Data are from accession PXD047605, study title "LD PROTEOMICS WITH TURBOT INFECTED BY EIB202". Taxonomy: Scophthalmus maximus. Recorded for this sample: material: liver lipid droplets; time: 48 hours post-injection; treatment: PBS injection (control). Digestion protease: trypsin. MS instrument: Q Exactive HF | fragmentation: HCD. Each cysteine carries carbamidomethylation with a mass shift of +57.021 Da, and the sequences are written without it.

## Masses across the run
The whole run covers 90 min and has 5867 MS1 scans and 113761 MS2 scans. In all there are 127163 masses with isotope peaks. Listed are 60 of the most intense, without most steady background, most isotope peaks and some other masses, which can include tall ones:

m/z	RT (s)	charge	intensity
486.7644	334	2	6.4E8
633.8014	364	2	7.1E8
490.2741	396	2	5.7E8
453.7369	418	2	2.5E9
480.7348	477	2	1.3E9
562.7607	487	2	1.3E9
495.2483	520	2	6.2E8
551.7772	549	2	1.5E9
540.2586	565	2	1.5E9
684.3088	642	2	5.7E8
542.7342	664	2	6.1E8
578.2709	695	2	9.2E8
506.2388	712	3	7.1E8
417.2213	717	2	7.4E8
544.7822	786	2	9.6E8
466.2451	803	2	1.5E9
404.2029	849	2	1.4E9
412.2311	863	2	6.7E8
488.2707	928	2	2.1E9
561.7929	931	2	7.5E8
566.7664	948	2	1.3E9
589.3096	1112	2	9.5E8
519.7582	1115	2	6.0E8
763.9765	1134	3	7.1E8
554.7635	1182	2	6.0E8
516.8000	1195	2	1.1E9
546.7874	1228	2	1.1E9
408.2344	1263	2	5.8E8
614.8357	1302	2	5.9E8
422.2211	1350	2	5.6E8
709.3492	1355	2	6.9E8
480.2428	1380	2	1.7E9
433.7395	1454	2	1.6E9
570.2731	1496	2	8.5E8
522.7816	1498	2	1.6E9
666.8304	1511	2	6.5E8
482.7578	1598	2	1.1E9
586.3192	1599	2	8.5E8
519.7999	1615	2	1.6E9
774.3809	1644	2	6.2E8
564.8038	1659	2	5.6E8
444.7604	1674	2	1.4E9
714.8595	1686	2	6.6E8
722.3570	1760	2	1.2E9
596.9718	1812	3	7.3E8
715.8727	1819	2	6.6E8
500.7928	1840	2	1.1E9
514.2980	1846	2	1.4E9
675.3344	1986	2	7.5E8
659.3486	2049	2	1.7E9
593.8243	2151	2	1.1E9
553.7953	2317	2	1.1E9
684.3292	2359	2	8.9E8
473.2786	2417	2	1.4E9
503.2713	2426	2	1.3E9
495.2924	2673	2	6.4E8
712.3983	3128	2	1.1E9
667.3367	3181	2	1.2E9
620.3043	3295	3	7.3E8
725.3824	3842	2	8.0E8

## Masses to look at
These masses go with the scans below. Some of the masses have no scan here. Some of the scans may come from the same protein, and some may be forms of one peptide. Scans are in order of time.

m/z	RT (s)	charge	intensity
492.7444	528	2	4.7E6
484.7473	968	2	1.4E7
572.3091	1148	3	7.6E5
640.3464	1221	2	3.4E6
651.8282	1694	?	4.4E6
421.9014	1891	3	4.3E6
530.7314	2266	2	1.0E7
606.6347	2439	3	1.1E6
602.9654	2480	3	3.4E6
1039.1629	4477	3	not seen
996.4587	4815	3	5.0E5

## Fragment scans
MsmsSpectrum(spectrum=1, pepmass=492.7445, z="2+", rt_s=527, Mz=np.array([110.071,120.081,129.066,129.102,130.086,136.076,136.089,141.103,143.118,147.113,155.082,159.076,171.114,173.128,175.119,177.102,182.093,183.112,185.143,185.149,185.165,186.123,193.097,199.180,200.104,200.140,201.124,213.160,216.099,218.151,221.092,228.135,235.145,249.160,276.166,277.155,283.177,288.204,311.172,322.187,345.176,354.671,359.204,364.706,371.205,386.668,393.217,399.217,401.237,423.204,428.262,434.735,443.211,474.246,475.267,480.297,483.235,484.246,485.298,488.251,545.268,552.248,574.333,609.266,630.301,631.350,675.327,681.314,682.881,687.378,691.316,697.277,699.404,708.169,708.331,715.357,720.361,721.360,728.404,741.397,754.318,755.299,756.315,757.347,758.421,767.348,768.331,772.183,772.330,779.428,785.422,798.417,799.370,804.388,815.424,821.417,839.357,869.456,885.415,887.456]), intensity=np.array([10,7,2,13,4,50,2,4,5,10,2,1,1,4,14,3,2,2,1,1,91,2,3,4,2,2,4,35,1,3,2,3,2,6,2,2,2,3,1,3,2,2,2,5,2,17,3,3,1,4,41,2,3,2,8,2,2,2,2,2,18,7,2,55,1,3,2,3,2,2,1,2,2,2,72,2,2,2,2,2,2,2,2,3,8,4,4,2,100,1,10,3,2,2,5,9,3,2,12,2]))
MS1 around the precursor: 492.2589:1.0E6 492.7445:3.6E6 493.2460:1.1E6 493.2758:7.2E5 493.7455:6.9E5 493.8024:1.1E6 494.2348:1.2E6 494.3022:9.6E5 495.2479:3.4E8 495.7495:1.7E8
Ion assignments: imm(Y) 136.076; y1 175.119; a2 185.165; internal-YG-CO 193.097; b2 213.160; internal-YG 221.092; internal-LY-CO 249.160; y2 276.166; internal-LY 277.155; y6-CH4SO^2 354.671; y3-CH4SO 359.204; y6^2 386.668; y3 423.204; y7^2 443.211; y5-CH4SO 545.268; y4 552.248; y5 609.266; b6-H2O 691.316; y6-CH4SO 708.331; y6-H2O 754.318; y6-NH3 755.299; y6 772.330; y7-CH4SO 821.417; y7 885.415
Possible peptides:
#1 VLYGEM(+15.99)TR [firm]
Protein: NADH dehydrogenase [ubiquinone] iron-sulfur protein 2, mitochondrial (F2P81_009531, A0A6A4SZC0)
Further peaks fit a co-eluting peptide: VTGPGVGSGVR/2 at m/z 493.28, with b2 201.124; y6 574.333; y7 631.350; y8 728.404; y9 785.422

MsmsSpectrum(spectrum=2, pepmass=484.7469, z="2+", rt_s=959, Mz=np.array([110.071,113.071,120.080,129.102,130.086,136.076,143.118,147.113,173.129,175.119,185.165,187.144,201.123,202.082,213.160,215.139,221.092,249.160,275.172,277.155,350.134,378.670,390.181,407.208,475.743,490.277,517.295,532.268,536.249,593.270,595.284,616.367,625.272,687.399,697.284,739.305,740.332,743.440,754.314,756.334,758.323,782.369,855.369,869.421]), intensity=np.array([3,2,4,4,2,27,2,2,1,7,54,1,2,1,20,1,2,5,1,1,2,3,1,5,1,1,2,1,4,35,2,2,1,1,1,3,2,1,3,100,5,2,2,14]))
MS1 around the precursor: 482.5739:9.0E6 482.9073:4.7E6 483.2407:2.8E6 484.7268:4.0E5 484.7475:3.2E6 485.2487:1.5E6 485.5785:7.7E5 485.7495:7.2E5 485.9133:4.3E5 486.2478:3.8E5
Compared with scan 1, the neutral mass is about 16.00 Da lighter. Shared peaks include scan 1's b2 and y1. Moved by the same mass, divided by the ion's charge: scan 1's y3 to 407.208, y4 to 536.249, y5 to 593.270, y6 to 756.334, y6^2 to 378.670.
Ion assignments: imm(Y) 136.076; y1 175.119; a2 185.165; b2 213.160; internal-YG 221.092; internal-LY-CO 249.160; internal-LY 277.155; internal-YGE 350.134; y6^2 378.670; y3-NH3 390.181; y3 407.208; prec-H2O^2 475.743; y4 536.249; y5 593.270; y6-NH3 739.305; y6 756.334; y7 869.421
Possible peptides:
#1 VLYGEMTR [firm]
Protein: NADH dehydrogenase [ubiquinone] iron-sulfur protein 2, mitochondrial (F2P81_009531, A0A6A4SZC0)

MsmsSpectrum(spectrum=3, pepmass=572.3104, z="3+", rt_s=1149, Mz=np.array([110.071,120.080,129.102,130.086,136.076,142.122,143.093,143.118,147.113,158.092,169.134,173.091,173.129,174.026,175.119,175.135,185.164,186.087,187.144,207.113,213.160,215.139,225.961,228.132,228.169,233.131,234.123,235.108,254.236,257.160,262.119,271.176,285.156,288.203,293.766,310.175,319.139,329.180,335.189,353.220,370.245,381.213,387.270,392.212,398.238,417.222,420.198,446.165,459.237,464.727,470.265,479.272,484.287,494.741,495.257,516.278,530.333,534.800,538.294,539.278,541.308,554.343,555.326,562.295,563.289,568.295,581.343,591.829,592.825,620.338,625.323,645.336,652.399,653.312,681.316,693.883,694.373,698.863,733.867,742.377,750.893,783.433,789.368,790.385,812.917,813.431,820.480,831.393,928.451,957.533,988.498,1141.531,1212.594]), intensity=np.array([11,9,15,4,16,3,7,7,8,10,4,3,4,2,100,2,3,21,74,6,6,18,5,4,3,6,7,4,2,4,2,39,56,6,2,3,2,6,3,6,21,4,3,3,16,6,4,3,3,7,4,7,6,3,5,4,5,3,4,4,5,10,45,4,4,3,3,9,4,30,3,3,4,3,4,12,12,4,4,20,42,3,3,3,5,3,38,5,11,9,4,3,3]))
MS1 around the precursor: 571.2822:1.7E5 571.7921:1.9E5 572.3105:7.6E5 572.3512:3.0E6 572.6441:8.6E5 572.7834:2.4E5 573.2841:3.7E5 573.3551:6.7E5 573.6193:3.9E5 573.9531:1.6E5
Ion assignments: imm(H) 110.071; imm(F) 120.080; y1-NH3 158.092; y1 175.119; internal-VL-CO 185.164; a2 187.144; internal-VL 213.160; b2 215.139; internal-IN 228.132; internal-NF-CO 234.123; internal-NF 262.119; y2-NH3 271.176; y2 288.203; internal-NFG 319.139; b3 329.180; y3-NH3 370.245; y3 387.270; internal-GPQH 420.198; y9^2 479.272; y11^2 591.829; y12^2 620.338; y14-NH3^2 742.377; y14^2 750.893; y8 820.480; y9 957.533
Possible peptides:
#1 TINFGPQHPAAHGVLR [firm]
Protein: NADH dehydrogenase [ubiquinone] iron-sulfur protein 2, mitochondrial (F2P81_009531, A0A6A4SZC0)

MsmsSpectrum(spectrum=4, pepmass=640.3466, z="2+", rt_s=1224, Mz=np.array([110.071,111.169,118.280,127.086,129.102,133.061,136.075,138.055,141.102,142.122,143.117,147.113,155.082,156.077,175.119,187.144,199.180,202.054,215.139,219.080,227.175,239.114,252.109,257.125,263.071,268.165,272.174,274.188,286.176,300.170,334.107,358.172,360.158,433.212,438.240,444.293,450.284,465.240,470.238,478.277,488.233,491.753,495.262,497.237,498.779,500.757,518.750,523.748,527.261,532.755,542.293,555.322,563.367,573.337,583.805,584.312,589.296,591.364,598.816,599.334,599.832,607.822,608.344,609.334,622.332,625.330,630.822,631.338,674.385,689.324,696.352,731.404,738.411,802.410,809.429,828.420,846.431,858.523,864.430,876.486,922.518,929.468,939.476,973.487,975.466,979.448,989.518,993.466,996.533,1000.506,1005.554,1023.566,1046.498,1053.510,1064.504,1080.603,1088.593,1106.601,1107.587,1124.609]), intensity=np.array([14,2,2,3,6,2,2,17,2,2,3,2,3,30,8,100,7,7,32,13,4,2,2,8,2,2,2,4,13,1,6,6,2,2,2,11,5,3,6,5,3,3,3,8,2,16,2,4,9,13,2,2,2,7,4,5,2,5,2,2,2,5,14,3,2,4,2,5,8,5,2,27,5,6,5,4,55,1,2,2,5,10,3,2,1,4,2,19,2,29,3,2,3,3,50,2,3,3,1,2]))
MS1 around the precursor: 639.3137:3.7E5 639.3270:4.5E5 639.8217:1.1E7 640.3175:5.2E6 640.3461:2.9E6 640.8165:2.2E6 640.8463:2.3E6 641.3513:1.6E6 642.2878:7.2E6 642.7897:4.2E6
Ion assignments: imm(H) 110.071; y1 156.077; a2 199.180; b2 227.175; y2-H2O 239.114; y2 257.125; internal-AIT-H2O 268.165; internal-AIT 286.176; y3 358.172; internal-M(+15.99)AIT 433.212; y8-CH4SO^2 438.240; a4 450.284; y8^2 470.238; b4 478.277; y9-CH4SO^2 495.262; y9-NH3^2 518.750; y9^2 527.261; y5 542.293; a5 563.367; y10^2 583.805; b5 591.364; prec-CH4SO^2 608.344; y6-CH4SO 625.330; prec-H2O^2 631.338; y6 689.324; y7-CH4SO 738.411; y7 802.410; b7 809.429; b8-CH4SO 858.523; b8 922.518; y8 939.476; y9-CH4SO 989.518; b9-H2O 1005.554; b9 1023.566; y9 1053.510; b10-H2O 1106.601; b10-NH3 1107.587; b10 1124.609
Possible peptides:
#1 ILNHIM(+15.99)AITTH [firm]
Protein: NADH dehydrogenase [ubiquinone] iron-sulfur protein 2, mitochondrial (F2P81_009531, A0A6A4SZC0)

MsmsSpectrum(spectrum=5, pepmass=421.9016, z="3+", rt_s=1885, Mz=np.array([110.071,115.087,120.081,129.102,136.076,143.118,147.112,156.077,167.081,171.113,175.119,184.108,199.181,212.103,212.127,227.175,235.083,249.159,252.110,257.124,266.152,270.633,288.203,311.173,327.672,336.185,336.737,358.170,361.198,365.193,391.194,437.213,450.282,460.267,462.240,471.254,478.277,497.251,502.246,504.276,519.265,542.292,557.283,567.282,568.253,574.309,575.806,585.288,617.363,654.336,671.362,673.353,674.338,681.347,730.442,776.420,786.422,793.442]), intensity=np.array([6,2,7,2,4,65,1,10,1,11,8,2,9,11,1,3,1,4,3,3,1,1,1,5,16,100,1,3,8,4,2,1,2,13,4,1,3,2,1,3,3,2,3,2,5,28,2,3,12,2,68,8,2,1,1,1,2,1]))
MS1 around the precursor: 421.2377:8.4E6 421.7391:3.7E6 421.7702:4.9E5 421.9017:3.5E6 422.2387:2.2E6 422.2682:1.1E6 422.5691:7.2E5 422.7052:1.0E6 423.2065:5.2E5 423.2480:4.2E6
Compared with scan 4, this peptide measures about 16.00 Da lighter. Shared peaks include scan 4's b2, b4, y1, y2, y3 and y5. Shifted by that mass, divided by the ion's charge: scan 4's b7 to 793.442, y7 to 786.422, y8^2 to 462.240, y9^2 to 519.265, y10^2 to 575.806.
Ion assignments: imm(H) 110.071; y1 156.077; a2 199.181; b2 227.175; y2 257.124; y3 358.170; a4 450.282; b4-H2O 460.267; y8^2 462.240; y4 471.254; b4 478.277; y9^2 519.265; y5 542.292; y10^2 575.806; b7-NH3 776.420; y7 786.422; b7 793.442
Possible peptides:
#1 ILNHIMAITTH [good]
Protein: NADH dehydrogenase [ubiquinone] iron-sulfur protein 2, mitochondrial (F2P81_009531, A0A6A4SZC0)

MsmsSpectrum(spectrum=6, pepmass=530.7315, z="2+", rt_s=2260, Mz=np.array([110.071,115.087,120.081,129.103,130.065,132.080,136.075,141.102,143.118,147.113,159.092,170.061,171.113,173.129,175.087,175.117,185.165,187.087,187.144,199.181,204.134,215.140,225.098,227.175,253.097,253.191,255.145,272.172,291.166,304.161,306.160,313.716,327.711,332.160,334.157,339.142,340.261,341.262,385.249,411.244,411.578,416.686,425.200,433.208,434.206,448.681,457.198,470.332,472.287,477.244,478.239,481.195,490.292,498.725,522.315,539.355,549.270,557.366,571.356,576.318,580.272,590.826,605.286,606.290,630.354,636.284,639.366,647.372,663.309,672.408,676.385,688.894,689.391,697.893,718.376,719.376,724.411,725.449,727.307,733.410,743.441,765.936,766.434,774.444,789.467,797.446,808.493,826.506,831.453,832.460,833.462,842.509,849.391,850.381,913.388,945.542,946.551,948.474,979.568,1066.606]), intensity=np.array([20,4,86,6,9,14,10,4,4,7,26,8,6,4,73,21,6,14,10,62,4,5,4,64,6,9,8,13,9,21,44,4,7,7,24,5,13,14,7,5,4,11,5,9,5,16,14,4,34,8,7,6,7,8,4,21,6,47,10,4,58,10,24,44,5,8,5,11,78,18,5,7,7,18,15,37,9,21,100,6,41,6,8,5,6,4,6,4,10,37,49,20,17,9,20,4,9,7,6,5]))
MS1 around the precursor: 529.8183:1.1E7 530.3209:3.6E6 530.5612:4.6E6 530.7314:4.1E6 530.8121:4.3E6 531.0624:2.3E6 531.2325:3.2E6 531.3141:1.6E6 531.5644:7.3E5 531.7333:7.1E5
Ion assignments: imm(F) 120.081; imm(W) 159.092; y1 175.117; y2 304.161; a2 306.160; b2 334.157; y6-CH4SO^2 425.200; y3 433.208; y6-NH3^2 448.681; y6^2 457.198; b3 481.195; y4 580.272; y5-CH4SO 663.309; y5 727.307; y6-CH4SO 849.391; y6 913.388
Possible peptides:
#1 FWM(+15.99)FEER [firm]
Protein: NADH dehydrogenase [ubiquinone] iron-sulfur protein 2, mitochondrial (F2P81_009531, A0A6A4SZC0)

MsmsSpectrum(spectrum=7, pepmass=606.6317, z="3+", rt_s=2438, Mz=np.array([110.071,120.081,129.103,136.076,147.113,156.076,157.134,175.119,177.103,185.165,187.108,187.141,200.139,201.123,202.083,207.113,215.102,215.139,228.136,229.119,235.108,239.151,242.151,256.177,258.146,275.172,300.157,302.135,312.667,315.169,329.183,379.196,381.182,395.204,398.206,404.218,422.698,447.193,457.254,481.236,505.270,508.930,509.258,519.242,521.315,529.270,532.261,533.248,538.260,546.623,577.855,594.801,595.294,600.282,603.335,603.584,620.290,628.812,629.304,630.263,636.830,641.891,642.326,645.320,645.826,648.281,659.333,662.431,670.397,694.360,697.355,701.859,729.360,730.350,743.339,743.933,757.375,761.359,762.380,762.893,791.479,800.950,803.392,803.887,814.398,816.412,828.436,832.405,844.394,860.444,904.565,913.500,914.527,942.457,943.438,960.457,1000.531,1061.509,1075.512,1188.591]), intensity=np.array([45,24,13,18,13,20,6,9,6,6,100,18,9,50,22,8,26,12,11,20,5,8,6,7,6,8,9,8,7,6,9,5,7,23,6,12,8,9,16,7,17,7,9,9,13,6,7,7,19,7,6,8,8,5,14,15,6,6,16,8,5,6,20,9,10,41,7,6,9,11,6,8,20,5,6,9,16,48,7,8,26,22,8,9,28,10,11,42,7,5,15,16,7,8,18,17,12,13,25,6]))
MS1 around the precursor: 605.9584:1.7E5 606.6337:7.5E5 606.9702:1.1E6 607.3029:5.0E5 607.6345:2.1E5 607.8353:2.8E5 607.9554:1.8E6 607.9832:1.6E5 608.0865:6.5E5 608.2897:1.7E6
Ion assignments: imm(H) 110.071; imm(F) 120.081; y1 156.076; a2 187.108; b2 215.102; b3 302.135; internal-SNL 315.169; internal-NLT 329.183; y7^2 379.196; y4 395.204; y9^2 481.236; b5 529.270; y5 532.261; y10^2 538.260; y11^2 594.801; y12^2 645.320; y12^2 iso1 645.826; y13^2 701.859; y7 757.375; y8 814.398; b10 1061.509; y10 1075.512; y11 1188.591
Possible peptides:
#1 DVSNLTINFGPQHPAAH [good]
Protein: NADH dehydrogenase [ubiquinone] iron-sulfur protein 2, mitochondrial (F2P81_009531, A0A6A4SZC0)

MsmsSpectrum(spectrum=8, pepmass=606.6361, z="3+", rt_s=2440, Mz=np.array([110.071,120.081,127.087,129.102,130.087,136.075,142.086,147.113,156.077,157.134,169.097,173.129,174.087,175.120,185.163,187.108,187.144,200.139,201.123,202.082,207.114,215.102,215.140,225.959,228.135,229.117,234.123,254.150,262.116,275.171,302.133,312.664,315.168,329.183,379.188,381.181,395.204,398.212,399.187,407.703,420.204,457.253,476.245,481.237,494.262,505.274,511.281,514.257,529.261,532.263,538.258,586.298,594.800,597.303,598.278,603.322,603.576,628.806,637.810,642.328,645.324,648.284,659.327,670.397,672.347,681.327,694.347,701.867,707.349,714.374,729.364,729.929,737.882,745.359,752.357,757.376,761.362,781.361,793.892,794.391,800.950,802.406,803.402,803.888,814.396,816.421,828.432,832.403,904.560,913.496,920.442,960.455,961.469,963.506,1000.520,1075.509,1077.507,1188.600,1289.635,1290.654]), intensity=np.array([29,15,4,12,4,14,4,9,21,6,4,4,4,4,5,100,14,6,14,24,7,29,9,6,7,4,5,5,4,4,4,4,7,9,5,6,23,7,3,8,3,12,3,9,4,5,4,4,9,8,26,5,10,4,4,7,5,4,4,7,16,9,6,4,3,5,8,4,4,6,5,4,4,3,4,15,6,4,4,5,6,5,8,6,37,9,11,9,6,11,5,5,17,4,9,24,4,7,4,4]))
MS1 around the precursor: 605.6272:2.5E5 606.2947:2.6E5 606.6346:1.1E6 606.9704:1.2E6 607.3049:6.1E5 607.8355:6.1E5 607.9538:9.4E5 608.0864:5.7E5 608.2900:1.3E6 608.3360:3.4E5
The same precursor as scan 7 and at about the same time. Shared peaks include that scan's y8, y9^2, y10, y10^2, y11, y11^2, y12^2 and y13^2.
Ion assignments: imm(H) 110.071; imm(F) 120.081; y1 156.077; internal-PA 169.097; internal-SN-CO 174.087; a2 187.108; internal-LT-CO 187.144; internal-NL-CO 200.139; internal-SN 202.082; b2 215.102; internal-LT 215.140; internal-NL 228.135; b3 302.133; internal-SNL 315.168; internal-NLT 329.183; y7^2 379.188; y4 395.204; y8-NH3^2 399.187; y8^2 407.703; y9^2 481.237; b5 529.261; y5 532.263; y10^2 538.258; y11^2 594.800; y12^2 645.324; y13^2 701.867; b14-NH3^2 752.357; y7 757.376; y15-NH3^2 793.892; y15-NH3^2 iso1 794.391; y15^2 802.406; y8 814.396; y9 961.469; y10 1075.509; y11 1188.600; y12 1289.635
Possible peptides:
#1 DVSNLTINFGPQHPAAH [firm]
Protein: NADH dehydrogenase [ubiquinone] iron-sulfur protein 2, mitochondrial (F2P81_009531, A0A6A4SZC0)

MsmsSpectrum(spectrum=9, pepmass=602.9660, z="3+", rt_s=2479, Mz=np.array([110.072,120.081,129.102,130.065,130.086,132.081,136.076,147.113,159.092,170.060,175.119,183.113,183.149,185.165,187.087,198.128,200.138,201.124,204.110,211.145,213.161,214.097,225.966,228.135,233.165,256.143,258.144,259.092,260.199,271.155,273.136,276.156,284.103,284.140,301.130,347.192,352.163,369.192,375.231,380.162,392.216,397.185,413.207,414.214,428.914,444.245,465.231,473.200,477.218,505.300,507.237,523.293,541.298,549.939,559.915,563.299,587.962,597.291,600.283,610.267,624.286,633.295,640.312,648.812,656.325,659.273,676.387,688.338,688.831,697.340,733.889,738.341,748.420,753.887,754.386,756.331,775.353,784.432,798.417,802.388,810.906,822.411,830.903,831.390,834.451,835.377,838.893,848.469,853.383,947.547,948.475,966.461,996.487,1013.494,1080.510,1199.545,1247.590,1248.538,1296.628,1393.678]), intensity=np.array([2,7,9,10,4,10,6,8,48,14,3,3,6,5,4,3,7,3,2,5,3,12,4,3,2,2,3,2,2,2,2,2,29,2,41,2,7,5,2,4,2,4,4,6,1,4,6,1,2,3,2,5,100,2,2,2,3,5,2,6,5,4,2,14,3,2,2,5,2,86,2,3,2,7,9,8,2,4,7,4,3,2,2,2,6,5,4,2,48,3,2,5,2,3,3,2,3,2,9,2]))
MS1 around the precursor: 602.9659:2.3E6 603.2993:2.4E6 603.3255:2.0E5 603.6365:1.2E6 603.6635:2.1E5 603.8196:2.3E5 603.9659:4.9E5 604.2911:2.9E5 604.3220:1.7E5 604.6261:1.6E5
Ion assignments: y1-H2O 129.102; y1-NH3 130.086; y1 147.113; imm(W) 159.092; internal-LP-CO 183.149; internal-NL-CO 200.138; internal-LP 211.145; internal-NL 228.135; internal-PW-CO 256.143; y2-H2O 258.144; y5^2 271.155; a2 273.136; y2 276.156; b2-NH3 284.103; internal-PW 284.140; b2 301.130; y3 347.192; b3-NH3 397.185; b3 414.214; y4 444.245; y12^3 465.231; internal-NDKD 473.200; y5-H2O 523.293; y5 541.298; prec-NH3^3 597.291; y10^2 600.283; internal-PPWND 610.267; y11-NH3^2 640.312; y11^2 648.812; y6 656.325; y12-H2O^2 688.338; y12-NH3^2 688.831; y12^2 697.340; y13^2 753.887; y13^2 iso1 754.386; internal-PWNDKD 756.331; y7 784.432; y14-NH3^2 802.388; y14^2 810.906; b14^2 830.903; y9 1013.494; y11 1296.628; y12 1393.678
Possible peptides:
#1 WNLPPWNDKDPPAEK [firm]
Protein: NADH dehydrogenase [ubiquinone] iron-sulfur protein 2, mitochondrial (F2P81_009531, A0A6A4SZC0)

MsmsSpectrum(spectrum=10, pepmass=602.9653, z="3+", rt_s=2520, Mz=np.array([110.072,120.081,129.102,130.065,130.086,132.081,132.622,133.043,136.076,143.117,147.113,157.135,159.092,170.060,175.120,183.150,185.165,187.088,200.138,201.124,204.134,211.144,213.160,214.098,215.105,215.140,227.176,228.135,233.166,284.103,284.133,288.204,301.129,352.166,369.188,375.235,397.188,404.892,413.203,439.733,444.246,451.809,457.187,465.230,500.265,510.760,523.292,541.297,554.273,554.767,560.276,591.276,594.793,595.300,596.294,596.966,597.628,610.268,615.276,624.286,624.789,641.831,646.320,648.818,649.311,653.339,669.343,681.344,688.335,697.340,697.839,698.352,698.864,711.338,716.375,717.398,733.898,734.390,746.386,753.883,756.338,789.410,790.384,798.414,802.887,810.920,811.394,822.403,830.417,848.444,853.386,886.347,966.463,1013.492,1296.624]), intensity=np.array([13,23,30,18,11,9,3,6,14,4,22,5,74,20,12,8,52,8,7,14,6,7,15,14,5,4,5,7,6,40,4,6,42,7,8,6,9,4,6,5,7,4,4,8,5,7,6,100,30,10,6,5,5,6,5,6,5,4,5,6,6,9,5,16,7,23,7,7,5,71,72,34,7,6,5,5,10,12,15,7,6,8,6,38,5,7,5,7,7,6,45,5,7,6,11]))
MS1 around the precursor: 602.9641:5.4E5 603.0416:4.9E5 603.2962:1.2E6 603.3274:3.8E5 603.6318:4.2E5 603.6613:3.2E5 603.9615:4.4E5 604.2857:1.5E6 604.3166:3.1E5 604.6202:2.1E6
Same precursor as scan 9. Recurring here: scan 9's y4, y5, y9, y11, y11^2, y12^2, y12^3 and y13^2.
Ion assignments: y1-H2O 129.102; y1-NH3 130.086; y1 147.113; imm(W) 159.092; b2-NH3 284.103; b2 301.129; b3-NH3 397.188; y4 444.246; y12^3 465.230; y5-H2O 523.292; y5 541.297; y10-H2O^2 591.276; prec-H2O^3 596.966; b10-H2O^2 624.789; y11^2 648.818; y12-H2O^2 688.335; y12^2 697.340; y12^2 iso1 697.839; y13^2 753.883; y9 1013.492; y11 1296.624
Possible peptides:
#1 WNLPPWNDKDPPAEK [firm]
Protein: NADH dehydrogenase [ubiquinone] iron-sulfur protein 2, mitochondrial (F2P81_009531, A0A6A4SZC0)

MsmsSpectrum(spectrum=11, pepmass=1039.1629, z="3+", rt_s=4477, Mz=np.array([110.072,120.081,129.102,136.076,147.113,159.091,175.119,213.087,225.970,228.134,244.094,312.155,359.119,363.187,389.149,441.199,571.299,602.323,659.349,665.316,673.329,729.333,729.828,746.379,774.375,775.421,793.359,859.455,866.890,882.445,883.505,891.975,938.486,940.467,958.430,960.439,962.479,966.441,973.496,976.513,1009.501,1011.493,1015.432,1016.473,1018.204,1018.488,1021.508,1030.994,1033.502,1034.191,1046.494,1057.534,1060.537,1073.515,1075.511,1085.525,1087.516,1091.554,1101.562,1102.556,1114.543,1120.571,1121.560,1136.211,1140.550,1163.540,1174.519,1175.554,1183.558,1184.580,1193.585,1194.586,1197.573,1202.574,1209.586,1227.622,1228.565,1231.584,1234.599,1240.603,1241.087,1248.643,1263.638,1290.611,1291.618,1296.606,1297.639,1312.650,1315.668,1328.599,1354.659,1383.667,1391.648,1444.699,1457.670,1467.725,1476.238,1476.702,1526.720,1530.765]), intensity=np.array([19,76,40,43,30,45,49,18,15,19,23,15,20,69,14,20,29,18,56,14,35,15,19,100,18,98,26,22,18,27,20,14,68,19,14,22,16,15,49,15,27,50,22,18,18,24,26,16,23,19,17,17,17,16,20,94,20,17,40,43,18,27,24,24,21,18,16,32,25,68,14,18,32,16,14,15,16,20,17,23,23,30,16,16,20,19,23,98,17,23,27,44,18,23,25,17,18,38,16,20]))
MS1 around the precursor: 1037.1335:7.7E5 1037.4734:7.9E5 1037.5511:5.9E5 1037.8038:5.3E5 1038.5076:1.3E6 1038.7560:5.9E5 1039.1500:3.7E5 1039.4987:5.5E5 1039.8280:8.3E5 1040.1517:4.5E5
Ion assignments: b2-H2O^2 120.081; y1-H2O 129.102; imm(Y) 136.076; y1 147.113; imm(W) 159.091; internal-GAV 228.134; internal-PDV 312.155; y3 363.187; internal-MEQ 389.149; internal-PDVE 441.199; b4 571.299; b11^2 729.333; b11^2 iso1 729.828; y7 775.421; b12^2 793.359; b13^2 866.890; b7 882.445; y8 938.486; b16^2 966.441; b8 1011.493; y9 1085.525; y10 1184.580; b9 1197.573; y12-CH4SO 1248.643; y12 1312.650; b10 1328.599; y13 1383.667; b11 1457.670; y14 1530.765
Possible peptides:
#1 KQWQPDVEWMEQFAGAVM(+15.99)YPTTISEK [good]
Protein: NADH dehydrogenase [ubiquinone] iron-sulfur protein 2, mitochondrial (F2P81_009531, A0A6A4SZC0)

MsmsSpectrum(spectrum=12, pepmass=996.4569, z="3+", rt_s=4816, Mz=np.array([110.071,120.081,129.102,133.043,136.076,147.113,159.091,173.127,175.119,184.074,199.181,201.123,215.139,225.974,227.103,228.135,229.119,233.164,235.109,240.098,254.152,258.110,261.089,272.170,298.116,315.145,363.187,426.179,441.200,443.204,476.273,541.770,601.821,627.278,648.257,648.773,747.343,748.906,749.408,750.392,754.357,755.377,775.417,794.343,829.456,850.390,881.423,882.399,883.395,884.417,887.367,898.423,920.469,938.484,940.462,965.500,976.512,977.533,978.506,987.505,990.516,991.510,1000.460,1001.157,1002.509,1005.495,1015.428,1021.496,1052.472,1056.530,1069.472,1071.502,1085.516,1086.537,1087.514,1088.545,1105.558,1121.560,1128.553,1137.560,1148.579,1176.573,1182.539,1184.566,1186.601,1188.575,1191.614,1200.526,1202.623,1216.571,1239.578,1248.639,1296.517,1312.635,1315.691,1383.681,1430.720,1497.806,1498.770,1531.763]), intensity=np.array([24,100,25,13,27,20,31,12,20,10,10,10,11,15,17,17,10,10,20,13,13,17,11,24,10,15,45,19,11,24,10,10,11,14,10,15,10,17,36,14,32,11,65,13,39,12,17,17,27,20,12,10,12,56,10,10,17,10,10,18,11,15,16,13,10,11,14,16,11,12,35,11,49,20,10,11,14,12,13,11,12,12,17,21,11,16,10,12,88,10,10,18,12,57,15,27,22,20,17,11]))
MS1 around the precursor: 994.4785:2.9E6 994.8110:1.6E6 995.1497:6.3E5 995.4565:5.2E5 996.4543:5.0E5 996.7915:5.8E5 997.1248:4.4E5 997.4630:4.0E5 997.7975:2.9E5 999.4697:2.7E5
Relative to scan 11, this peptide measures about 128.12 Da lighter. Shared peaks include scan 11's y1, y3, y7, y8, y9, y12 and y13. Moved by the same mass: scan 11's b8 to 883.395 (b7 here), b9 to 1069.472 (b8 here).
Ion assignments: imm(F) 120.081; y1-H2O 129.102; imm(Y) 136.076; y1 147.113; imm(W) 159.091; internal-GAV 228.135; b2-NH3 298.116; b2 315.145; y3 363.187; b3-NH3 426.179; internal-PDVE 441.200; b3 443.204; y4 476.273; internal-PDVEW 627.278; b6 754.357; y7 775.417; b7 883.395; y8-H2O 920.469; y8 938.484; b8 1069.472; y9 1085.516; b9 1200.526; y12-CH4SO 1248.639; y12 1312.635; y13 1383.681
Possible peptides:
#1 QWQPDVEWMEQFAGAVM(+15.99)YPTTISEK [firm]
Protein: NADH dehydrogenase [ubiquinone] iron-sulfur protein 2, mitochondrial (F2P81_009531, A0A6A4SZC0)

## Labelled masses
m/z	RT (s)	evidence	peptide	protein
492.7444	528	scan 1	VLYGEM(+15.99)TR	NADH dehydrogenase [ubiquinone] iron-sulfur protein 2, mitochondrial (A0A6A4SZC0)
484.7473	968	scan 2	VLYGEMTR	NADH dehydrogenase [ubiquinone] iron-sulfur protein 2, mitochondrial (A0A6A4SZC0)
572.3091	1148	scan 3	TINFGPQHPAAHGVLR	NADH dehydrogenase [ubiquinone] iron-sulfur protein 2, mitochondrial (A0A6A4SZC0)
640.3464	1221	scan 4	ILNHIM(+15.99)AITTH	NADH dehydrogenase [ubiquinone] iron-sulfur protein 2, mitochondrial (A0A6A4SZC0)
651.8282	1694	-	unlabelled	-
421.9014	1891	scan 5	ILNHIMAITTH	NADH dehydrogenase [ubiquinone] iron-sulfur protein 2, mitochondrial (A0A6A4SZC0)
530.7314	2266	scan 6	FWM(+15.99)FEER	NADH dehydrogenase [ubiquinone] iron-sulfur protein 2, mitochondrial (A0A6A4SZC0)
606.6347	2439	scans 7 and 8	DVSNLTINFGPQHPAAH	NADH dehydrogenase [ubiquinone] iron-sulfur protein 2, mitochondrial (A0A6A4SZC0)
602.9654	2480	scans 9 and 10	WNLPPWNDKDPPAEK	NADH dehydrogenase [ubiquinone] iron-sulfur protein 2, mitochondrial (A0A6A4SZC0)
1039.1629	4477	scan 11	KQWQPDVEWMEQFAGAVM(+15.99)YPTTISEK	NADH dehydrogenase [ubiquinone] iron-sulfur protein 2, mitochondrial (A0A6A4SZC0)
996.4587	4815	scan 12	QWQPDVEWMEQFAGAVM(+15.99)YPTTISEK	NADH dehydrogenase [ubiquinone] iron-sulfur protein 2, mitochondrial (A0A6A4SZC0)

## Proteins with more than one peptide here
- Scans 1, 2, 3, 4, 5, 6, 7, 8, 9, 10, 11 and 12: 8 peptides of NADH dehydrogenase [ubiquinone] iron-sulfur protein 2, mitochondrial (F2P81_009531, A0A6A4SZC0). These scans cover residues 821-882, 958-976 and 987-993 of its 1249 residues.